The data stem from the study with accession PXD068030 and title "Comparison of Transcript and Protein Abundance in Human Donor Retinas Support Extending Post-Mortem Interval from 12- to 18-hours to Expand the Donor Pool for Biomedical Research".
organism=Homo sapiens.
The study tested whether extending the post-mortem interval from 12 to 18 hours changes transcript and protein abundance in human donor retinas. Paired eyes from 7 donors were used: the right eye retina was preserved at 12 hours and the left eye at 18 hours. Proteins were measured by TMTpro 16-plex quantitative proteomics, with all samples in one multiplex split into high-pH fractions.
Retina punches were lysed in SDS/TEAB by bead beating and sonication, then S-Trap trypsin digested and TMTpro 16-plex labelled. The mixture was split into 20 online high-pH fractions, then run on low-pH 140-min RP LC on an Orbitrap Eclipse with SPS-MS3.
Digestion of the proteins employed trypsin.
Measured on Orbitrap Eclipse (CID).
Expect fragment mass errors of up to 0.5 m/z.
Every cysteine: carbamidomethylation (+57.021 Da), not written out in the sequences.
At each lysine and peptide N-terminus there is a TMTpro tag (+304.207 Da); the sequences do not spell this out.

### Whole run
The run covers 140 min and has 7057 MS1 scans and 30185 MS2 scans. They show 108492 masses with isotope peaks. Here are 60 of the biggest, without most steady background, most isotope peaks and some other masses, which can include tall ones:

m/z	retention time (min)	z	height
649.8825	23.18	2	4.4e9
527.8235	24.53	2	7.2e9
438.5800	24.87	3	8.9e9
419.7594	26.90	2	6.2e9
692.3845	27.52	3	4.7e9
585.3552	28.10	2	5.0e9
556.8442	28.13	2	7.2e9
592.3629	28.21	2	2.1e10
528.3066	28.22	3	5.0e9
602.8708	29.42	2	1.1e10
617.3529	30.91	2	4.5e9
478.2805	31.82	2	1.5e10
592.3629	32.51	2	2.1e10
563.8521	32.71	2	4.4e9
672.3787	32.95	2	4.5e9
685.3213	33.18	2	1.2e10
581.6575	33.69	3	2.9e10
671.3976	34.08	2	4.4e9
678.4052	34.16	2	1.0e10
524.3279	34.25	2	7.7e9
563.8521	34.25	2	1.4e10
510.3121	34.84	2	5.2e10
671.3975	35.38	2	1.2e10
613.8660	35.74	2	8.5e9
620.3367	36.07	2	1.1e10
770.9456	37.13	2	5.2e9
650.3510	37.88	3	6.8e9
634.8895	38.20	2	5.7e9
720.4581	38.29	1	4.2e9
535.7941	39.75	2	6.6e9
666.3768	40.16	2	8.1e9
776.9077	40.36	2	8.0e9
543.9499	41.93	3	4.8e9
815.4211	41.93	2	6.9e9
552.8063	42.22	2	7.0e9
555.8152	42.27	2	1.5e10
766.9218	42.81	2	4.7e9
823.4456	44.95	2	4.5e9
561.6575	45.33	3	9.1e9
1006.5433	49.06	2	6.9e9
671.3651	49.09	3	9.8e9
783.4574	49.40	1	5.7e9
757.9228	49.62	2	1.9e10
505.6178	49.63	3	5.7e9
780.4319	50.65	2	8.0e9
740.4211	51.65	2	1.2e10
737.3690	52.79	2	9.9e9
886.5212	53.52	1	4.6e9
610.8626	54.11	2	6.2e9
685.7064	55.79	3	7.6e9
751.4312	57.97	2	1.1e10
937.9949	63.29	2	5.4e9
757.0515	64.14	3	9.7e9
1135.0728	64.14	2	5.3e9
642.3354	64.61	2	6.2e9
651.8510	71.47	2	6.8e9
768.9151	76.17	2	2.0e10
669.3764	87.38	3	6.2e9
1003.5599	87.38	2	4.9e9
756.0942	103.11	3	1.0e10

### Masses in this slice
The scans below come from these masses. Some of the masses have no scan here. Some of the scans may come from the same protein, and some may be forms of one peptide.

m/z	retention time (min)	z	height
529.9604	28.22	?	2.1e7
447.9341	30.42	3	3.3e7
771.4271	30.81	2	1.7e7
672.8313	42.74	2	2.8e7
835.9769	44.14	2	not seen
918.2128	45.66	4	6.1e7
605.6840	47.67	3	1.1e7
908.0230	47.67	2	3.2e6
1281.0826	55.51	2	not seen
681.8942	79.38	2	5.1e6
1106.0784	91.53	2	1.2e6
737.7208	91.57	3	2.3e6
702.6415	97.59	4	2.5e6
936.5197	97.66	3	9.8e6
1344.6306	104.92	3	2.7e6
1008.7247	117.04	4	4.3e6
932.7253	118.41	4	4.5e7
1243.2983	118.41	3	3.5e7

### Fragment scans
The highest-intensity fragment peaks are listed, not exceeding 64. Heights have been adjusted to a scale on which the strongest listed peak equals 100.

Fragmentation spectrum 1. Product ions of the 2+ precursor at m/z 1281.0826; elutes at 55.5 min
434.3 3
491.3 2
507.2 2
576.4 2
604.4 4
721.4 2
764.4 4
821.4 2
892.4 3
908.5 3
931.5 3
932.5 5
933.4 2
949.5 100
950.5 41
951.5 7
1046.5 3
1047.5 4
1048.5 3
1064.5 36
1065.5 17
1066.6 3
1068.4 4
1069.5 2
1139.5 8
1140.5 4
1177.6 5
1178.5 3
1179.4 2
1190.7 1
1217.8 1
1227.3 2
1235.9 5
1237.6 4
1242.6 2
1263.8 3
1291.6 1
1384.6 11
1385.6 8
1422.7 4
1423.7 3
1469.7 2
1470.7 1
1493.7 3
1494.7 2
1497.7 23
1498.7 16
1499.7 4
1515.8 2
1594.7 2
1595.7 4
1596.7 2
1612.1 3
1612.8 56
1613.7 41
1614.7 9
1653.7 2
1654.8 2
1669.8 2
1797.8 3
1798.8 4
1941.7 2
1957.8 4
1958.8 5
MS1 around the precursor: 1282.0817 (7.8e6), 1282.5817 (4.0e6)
Rank 1: EGICGSCAMNIN[+0.9840]GGNTLACTR
Assignment confidence: 99%
Could also be: none close
From: Succinate dehydrogenase [ubiquinone] iron-sulfur subunit, mitochondrial (SDHB, P21912)
Peaks accounted for:
949.5	y9
1612.8	b12
1613.7	b12 13C
950.5	y9 13C
1064.5	y10
1497.7	b11
1065.5	y10 13C
1498.7	b11 13C
1384.6	b10
1139.5	b8
1385.6	b10 13C
1958.8	y18 13C
1177.6	y11
932.5	y9-NH3
604.4	b3
1068.4	b7
1595.7	b12-NH3
1422.7	y13
764.4	b4
1047.5	y10-NH3
1957.8	y18
1798.8	y17 13C
1140.5	b8 13C
1797.8	y17
908.5	b6
1046.5	y10-H2O
1178.5	y11 13C
434.3	b1
931.5	y9-H2O
1423.7	y13 13C
1493.7	y14
1048.5	y10-NH3 13C
892.4	y8
1242.6	a9
1596.7	b12-NH3 13C
1494.7	y14 13C
491.3	b2
1594.7	b12-H2O
576.4	a3
933.4	y9-NH3 13C
721.4	y6
1069.5	b7 13C
507.2	y4
1669.8	b13
821.4	b5
1291.6	y12

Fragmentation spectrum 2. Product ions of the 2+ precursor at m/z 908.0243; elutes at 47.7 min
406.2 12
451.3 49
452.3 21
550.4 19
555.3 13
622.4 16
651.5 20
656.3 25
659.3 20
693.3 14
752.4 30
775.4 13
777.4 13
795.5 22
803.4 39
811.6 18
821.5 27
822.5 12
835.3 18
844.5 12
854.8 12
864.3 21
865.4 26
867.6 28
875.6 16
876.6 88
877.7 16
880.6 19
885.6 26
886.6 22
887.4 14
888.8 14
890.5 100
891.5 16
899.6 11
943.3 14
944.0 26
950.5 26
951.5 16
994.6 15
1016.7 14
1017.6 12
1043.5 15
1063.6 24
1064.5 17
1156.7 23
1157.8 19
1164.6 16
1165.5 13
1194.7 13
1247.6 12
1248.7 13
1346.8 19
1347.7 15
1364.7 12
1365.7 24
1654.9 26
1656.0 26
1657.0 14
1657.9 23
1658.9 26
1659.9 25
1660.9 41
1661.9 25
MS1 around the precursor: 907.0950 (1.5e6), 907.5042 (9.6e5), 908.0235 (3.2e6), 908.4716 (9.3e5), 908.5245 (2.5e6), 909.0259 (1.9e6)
Rank 1: TSEAQELTTVK
Assignment confidence: 99%
Could also be: none close
From: WD repeat-containing protein 17 (WDR17, Q8IZU2)
Peaks accounted for:
451.3	y1
803.4	b5-H2O
752.4	y4
821.5	b5
950.5	b6
865.4	y5
1063.6	b7
651.5	y3
1346.8	b10-H2O
550.4	y2
1064.5	b7 13C
1164.6	b8
951.5	b6 13C
622.4	b3
994.6	y6
693.3	b4
1248.7	b9-NH3
1165.5	b8 13C
822.5	b5 13C
406.2	b1
1247.6	b9-H2O
1364.7	b10

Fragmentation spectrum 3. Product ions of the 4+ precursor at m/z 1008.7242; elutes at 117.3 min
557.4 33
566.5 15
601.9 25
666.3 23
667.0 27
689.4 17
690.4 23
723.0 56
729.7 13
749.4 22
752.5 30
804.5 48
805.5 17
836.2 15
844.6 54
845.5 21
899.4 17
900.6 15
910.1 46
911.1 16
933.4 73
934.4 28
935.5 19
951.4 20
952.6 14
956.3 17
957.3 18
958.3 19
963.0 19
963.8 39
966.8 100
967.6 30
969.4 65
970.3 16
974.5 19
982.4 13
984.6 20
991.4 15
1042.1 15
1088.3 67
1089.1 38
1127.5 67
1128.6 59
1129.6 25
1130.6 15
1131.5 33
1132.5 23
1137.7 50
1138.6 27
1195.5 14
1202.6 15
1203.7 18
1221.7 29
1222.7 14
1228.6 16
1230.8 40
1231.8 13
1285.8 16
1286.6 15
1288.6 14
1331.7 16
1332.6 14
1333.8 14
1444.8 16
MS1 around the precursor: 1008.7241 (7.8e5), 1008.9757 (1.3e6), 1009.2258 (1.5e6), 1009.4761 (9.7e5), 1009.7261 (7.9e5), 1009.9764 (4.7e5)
Rank 1: SLGQNPTEAELQDMINEVDADGNGTIDFP[+15.9949]EFLTM
Assignment confidence: 70%
Could also be: SLGQNPTEAELQDMINEVDADGNGTIDFPEFLTM[+15.9949] (15%); SLGQNPTEAELQDM[+15.9949]INEVDADGNGTIDFPEFLTM (5%)
From: Calmodulin-1 (CALM1, P0DP23)
Fragments explained for the leading candidate:
1088.3	b17(2+)
1137.7	b18(2+)
804.5	b5
1230.8	b20(2+)
1131.5	b8
1221.7	b20-H2O(2+) or y22-H2O(2+)
1132.5	b8 13C
690.4	b4
984.6	b7-H2O
805.5	b5 13C
1331.7	b10
1444.8	b11
1202.6	b9
1332.6	b10 13C

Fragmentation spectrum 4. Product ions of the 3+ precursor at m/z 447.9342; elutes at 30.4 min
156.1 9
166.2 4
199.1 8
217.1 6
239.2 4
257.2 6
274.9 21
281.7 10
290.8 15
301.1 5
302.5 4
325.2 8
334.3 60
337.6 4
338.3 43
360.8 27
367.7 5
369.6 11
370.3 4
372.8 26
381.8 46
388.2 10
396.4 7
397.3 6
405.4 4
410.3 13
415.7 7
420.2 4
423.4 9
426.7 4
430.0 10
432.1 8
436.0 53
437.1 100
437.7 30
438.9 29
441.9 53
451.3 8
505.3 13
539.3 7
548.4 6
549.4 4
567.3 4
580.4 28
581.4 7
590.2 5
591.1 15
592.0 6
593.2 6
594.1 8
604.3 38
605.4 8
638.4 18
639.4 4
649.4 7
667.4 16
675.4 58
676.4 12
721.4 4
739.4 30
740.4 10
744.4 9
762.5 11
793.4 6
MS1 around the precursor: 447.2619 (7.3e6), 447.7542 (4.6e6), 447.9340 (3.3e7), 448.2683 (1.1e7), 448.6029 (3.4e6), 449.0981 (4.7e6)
Rank 1: AEVASEK
Assignment confidence: 98%
Could also be: none close
From: A-kinase anchor protein 12 (AKAP12, Q02952)
Peaks accounted for:
437.1	b6-H2O(2+)
334.3	y3(2+)
675.4	b4
441.9	precursor-H2O(3+)
381.8	b5(2+)
338.3	b4(2+)
604.3	b3
580.4	y2
360.8	y4-H2O(2+)
372.8	b5-H2O(2+)
667.4	y3
290.8	y2(2+)
410.3	y5-H2O(2+)
505.3	b2
676.4	b4 13C
369.6	y4(2+)
762.5	b5
744.4	b5-H2O
605.4	b3 13C
451.3	y1
649.4	y3-H2O
581.4	y2 13C
721.4	y4-NH3

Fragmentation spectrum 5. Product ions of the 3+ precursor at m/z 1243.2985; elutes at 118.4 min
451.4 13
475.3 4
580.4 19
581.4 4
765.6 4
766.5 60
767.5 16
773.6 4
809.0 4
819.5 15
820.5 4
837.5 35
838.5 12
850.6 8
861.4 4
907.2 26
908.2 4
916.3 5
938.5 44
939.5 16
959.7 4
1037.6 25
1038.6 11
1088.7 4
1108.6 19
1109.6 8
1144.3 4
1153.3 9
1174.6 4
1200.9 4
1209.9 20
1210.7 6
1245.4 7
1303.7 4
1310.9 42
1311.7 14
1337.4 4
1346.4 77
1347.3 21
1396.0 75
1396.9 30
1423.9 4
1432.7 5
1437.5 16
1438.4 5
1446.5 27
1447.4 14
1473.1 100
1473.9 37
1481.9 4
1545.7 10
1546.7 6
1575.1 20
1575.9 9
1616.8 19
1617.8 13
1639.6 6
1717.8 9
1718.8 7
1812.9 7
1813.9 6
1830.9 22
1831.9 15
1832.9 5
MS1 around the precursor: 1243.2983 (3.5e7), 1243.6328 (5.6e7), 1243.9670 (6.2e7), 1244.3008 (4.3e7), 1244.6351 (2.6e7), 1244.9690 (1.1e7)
Rank 1: AVTNEPEEEELATLSEEEIAMAVTAWEK
Assignment confidence: 99%
Could also be: none close
From: Methionine--tRNA ligase, cytoplasmic (MARS1, P56192)
Peaks accounted for:
1473.1	b25-H2O(2+)
1346.4	b22(2+)
1396.0	b23(2+)
766.5	y3
938.5	y5
1310.9	b21(2+) or y9
837.5	y4
1446.5	b24(2+) or y23-H2O(2+)
907.2	b14-H2O(2+)
1037.6	y6
1830.9	b14
1209.9	b19(2+)
1575.1	b26(2+)
1616.8	b12
580.4	y2
1108.6	y7
939.5	y5 13C
1437.5	b24-H2O(2+)
767.5	y3 13C
819.5	b5
1831.9	b14 13C
451.4	y1
1617.8	b12 13C
838.5	y4 13C
1038.6	y6 13C
1545.7	b11
1717.8	b13
1153.3	b18(2+)
1109.6	y7 13C
1718.8	b13 13C
1245.4	b20(2+)
1812.9	b14-H2O
1546.7	b11 13C
1813.9	b14-H2O 13C
1432.7	b10
1337.4	b22-H2O(2+)
1174.6	b8
581.4	y2 13C
1423.9	y10
1303.7	b9
1088.7	b17(2+)
475.3	b2
1481.9	b25(2+)
959.7	b15(2+)

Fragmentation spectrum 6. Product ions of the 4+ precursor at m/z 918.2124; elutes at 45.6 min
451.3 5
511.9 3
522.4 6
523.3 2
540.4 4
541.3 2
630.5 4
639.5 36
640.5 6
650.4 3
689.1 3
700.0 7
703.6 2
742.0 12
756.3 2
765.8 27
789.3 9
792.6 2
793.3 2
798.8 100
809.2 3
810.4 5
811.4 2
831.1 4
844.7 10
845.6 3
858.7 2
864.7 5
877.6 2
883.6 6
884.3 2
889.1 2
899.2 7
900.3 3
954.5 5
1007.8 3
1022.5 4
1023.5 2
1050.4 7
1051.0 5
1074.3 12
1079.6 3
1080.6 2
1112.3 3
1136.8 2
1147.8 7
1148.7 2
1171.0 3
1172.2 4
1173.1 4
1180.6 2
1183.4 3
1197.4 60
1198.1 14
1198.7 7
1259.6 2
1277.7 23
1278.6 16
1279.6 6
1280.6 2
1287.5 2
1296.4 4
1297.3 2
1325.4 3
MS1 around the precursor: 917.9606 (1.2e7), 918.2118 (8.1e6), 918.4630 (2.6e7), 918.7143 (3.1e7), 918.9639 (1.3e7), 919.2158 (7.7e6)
Rank 1: SSEKNEDFAAHPGEDAVPTGPDCQAK
Assignment confidence: 99%
Could also be: none close
From: A-kinase anchor protein 12 (AKAP12, Q02952)
Peaks accounted for:
798.8	b17(3+)
1197.4	b17(2+)
639.5	y9(2+)
765.8	b16(3+)
1277.7	y9
1278.6	y9 13C
742.0	b15(3+)
1074.3	b25(3+)
844.7	b10(2+)
700.0	b7(2+)
1147.8	b16(2+)
522.4	y2
810.4	y4
1022.5	y6
1296.4	b19(2+)
1112.3	b15(2+)
1079.6	y7
650.4	y3
1080.6	y7 13C
523.3	y2 13C
811.4	y4 13C

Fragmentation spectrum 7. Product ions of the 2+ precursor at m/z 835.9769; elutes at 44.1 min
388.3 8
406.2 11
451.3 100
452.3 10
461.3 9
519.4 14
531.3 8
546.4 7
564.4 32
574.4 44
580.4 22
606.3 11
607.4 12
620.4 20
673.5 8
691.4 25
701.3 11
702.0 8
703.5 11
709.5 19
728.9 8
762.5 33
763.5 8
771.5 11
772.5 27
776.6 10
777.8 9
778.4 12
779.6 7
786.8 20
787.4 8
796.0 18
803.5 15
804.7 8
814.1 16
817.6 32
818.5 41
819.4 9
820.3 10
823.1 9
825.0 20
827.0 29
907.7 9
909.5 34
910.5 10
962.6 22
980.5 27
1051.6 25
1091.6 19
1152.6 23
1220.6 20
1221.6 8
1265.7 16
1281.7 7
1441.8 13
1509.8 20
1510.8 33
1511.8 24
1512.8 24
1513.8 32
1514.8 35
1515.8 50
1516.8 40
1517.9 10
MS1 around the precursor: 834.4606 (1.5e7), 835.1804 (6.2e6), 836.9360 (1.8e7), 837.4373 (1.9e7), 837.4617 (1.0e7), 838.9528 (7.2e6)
Rank 1: TLTAAAEEEK
Assignment confidence: 99%
Could also be: none close
From: A-kinase anchor protein 12 (AKAP12, Q02952)
Peaks accounted for:
451.3	y1
909.5	y5
762.5	b5
827.0	precursor-H2O(2+)
980.5	y6
1051.6	y7
691.4	b4
1152.6	y8
580.4	y2
962.6	b7
1220.6	b9
620.4	b3
1091.6	b8
709.5	y3
1265.7	y9
519.4	b2
406.2	b1
910.5	y5 13C
452.3	y1 13C
763.5	b5 13C
1221.6	b9 13C
673.5	b4-H2O

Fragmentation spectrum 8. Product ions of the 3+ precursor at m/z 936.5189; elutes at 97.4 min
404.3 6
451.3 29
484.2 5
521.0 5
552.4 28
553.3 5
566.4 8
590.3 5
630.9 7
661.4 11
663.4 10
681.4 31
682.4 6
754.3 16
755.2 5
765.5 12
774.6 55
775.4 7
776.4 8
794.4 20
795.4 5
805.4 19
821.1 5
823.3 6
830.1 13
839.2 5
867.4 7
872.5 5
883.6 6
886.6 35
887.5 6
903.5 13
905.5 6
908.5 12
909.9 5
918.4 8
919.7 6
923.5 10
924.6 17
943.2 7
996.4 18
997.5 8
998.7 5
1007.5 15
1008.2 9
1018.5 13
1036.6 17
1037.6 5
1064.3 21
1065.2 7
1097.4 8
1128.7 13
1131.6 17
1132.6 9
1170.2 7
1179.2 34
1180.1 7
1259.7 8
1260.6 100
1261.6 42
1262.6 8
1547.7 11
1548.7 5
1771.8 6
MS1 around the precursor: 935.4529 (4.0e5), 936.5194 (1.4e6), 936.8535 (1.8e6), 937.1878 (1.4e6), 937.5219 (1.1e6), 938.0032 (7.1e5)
Rank 1: VSVAIEDLEPEN[+0.9840]GILELETK
Assignment confidence: 90%
Could also be: none close
From: A-kinase anchor protein 12 (AKAP12, Q02952)
Peaks accounted for:
1260.6	b9
774.6	y11(2+) or b5
1261.6	b9 13C
886.6	b14(2+)
1179.2	b19(2+)
681.4	y3
451.3	y1
552.4	y2
1064.3	b17(2+)
794.4	y4
1131.6	b8
1036.6	y6
1007.5	b16(2+)
1128.7	b18(2+)
830.1	b13(2+) or y12-H2O(2+)
1018.5	b7
903.5	b6
765.5	y11-H2O(2+)
1547.7	y11
661.4	b4
923.5	y5
663.4	y3-H2O
776.4	y4-H2O
1170.2	b19-H2O(2+)
943.2	b15(2+)
905.5	y5-H2O
1771.8	b14
404.3	b1
682.4	y3 13C
1037.6	y6 13C
821.1	b13-H2O(2+)
1548.7	y11 13C
553.3	y2 13C
839.2	y12(2+)
795.4	y4 13C
590.3	b3

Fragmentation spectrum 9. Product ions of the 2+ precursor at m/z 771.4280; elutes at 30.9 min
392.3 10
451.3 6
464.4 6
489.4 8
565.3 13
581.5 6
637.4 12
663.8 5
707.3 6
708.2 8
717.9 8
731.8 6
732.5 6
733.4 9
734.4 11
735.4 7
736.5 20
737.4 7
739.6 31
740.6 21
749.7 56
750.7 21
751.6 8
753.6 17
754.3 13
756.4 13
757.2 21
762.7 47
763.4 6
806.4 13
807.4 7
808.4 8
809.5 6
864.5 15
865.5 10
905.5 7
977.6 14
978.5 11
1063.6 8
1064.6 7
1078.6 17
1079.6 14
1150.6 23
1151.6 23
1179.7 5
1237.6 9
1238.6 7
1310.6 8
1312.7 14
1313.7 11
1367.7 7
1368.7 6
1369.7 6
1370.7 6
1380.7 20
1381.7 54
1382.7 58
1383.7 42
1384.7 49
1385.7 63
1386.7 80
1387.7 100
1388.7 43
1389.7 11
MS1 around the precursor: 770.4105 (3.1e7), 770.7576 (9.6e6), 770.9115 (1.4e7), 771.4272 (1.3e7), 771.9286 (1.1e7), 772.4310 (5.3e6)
Rank 1: SSGTVQLTTTSR
Assignment confidence: 90%
Could also be: none close
From: PHD finger protein 6 (PHF6, Q8IWS0)
Peaks accounted for:
762.7	precursor-H2O(2+)
1150.6	y11
736.5	b5
1078.6	b8
864.5	b6
1079.6	b8 13C
977.6	b7
806.4	y7
565.3	y5
637.4	b4
978.5	b7 13C
865.5	b6 13C
392.3	b1
1063.6	y10
807.4	y7 13C
737.4	b5 13C
1367.7	b11
905.5	y8
464.4	y4
451.3	a2
1368.7	b11 13C
1179.7	b9

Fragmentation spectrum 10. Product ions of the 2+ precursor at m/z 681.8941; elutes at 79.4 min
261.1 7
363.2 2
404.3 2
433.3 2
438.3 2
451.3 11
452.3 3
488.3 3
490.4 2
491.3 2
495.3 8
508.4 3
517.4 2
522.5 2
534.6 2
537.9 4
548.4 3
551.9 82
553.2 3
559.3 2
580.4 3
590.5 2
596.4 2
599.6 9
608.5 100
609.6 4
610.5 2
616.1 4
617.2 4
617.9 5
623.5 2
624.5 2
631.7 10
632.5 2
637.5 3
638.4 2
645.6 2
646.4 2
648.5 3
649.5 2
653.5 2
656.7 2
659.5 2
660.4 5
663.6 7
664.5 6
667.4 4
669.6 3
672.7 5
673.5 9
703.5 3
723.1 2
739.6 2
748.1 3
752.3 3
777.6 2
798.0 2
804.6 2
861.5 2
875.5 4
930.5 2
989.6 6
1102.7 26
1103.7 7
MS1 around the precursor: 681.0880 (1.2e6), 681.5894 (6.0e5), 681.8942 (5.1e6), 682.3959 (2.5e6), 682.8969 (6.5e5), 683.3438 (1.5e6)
Rank 1: VLGETANILE
Assignment confidence: 90%
Could also be: none close
From: A-kinase anchor protein 12 (AKAP12, Q02952)
Peaks accounted for:
1102.7	b8
261.1	y2
1103.7	b8 13C
989.6	b7
660.4	y6
875.5	b6
703.5	b4
488.3	y4
404.3	b1
559.3	y5

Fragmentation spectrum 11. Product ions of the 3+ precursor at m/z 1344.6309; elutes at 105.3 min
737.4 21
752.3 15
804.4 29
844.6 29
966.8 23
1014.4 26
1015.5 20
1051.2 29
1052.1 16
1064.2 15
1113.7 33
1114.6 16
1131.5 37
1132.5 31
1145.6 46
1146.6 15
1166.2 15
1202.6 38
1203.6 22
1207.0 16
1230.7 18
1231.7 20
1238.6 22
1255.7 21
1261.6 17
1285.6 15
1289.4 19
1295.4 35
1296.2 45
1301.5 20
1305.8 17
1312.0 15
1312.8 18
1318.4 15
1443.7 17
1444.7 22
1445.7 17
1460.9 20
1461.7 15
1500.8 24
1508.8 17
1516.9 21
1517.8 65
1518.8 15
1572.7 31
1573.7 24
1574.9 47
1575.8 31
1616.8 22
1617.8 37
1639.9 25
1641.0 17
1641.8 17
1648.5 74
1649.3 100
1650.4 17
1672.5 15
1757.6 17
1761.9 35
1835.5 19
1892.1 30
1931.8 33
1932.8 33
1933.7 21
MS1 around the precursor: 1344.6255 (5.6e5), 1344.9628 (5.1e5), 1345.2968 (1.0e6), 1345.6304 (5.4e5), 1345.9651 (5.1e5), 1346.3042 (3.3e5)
Rank 1: SLGQNPTEAELQDM[+15.9949]INEVDADGNGTIDFPEFLTM
Assignment confidence: 60%
Could also be: none close
From: Calmodulin-1 (CALM1, P0DP23), if the peptide is right
Peaks accounted for:
1648.5	b28(2+)
1574.9	b27(2+)
1145.6	b18(2+)
1296.2	b21(2+)
1202.6	b9
1131.5	b8
1572.7	b12
1132.5	b8 13C
804.4	b5
1573.7	b12 13C
1238.6	b20(2+)
1203.6	b9 13C
1444.7	b11
737.4	y6
1460.9	b25(2+)
1445.7	b11 13C

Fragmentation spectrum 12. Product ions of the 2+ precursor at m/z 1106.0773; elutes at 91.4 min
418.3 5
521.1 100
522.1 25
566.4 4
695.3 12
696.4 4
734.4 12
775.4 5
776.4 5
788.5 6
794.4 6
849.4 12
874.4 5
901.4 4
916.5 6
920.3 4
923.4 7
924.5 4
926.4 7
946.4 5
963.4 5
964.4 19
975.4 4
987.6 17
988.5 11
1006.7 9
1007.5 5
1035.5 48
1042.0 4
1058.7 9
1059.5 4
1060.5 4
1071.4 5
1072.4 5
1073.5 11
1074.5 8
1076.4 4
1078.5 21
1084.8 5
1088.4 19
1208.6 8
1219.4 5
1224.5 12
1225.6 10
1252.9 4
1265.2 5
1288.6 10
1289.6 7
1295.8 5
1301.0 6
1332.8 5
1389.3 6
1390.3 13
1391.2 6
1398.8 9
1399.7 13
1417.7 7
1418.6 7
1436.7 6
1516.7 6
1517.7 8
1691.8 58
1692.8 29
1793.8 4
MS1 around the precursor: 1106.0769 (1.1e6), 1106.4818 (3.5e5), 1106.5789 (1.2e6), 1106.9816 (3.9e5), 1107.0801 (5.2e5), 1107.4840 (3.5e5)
Rank 1: NFEVEADDLVTISELGR
Assignment confidence: 90%
Could also be: none close
From: Dual specificity mitogen-activated protein kinase kinase 3 (MAP2K3, P46734)
Peaks accounted for:
987.6	y9
1399.7	y13-H2O
695.3	b3
1224.5	b8
988.5	y9 13C
1288.6	y12
1225.6	b8 13C
923.4	b5
1289.6	y12 13C
1418.6	b10-H2O
1417.7	y13
1516.7	y14
794.4	b4
1436.7	b10
775.4	y7
874.4	y8
924.5	b5 13C
566.4	b2
696.4	b3 13C

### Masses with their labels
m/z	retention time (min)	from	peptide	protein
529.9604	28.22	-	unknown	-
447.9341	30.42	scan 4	AEVASEK	AKAP12
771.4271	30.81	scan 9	SSGTVQLTTTSR	PHF6
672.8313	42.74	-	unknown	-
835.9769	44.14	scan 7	TLTAAAEEEK	AKAP12
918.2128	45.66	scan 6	SSEKNEDFAAHPGEDAVPTGPDCQAK	AKAP12
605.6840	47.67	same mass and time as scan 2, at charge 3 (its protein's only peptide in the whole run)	TSEAQELTTVK	WDR17 (rests on one peptide)
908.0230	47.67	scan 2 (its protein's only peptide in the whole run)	TSEAQELTTVK	WDR17 (rests on one peptide)
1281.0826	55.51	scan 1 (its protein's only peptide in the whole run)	EGICGSCAMNIN[+0.9840]GGNTLACTR	SDHB (rests on one peptide)
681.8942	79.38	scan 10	VLGETANILE	AKAP12
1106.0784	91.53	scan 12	NFEVEADDLVTISELGR	MAP2K3
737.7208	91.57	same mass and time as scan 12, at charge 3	NFEVEADDLVTISELGR	MAP2K3
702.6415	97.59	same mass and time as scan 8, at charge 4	VSVAIEDLEPEN[+0.9840]GILELETK	AKAP12
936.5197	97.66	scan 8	VSVAIEDLEPEN[+0.9840]GILELETK	AKAP12
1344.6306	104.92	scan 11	SLGQNPTEAELQDM[+15.9949]INEVDADGNGTIDFPEFLTM (uncertain)	CALM1, if the peptide is right
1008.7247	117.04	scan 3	SLGQNPTEAELQDMINEVDADGNGTIDFP[+15.9949]EFLTM (site uncertain)	CALM1
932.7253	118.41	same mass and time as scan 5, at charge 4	AVTNEPEEEELATLSEEEIAMAVTAWEK	MARS1
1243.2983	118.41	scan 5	AVTNEPEEEELATLSEEEIAMAVTAWEK	MARS1

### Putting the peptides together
- Scans 4, 6, 7, 8 and 10: 5 peptides of A-kinase anchor protein 12 (AKAP12, Q02952). These scans cover residues 343-349, 1420-1439, 1457-1482 and 1526-1545 of its 1782 residues.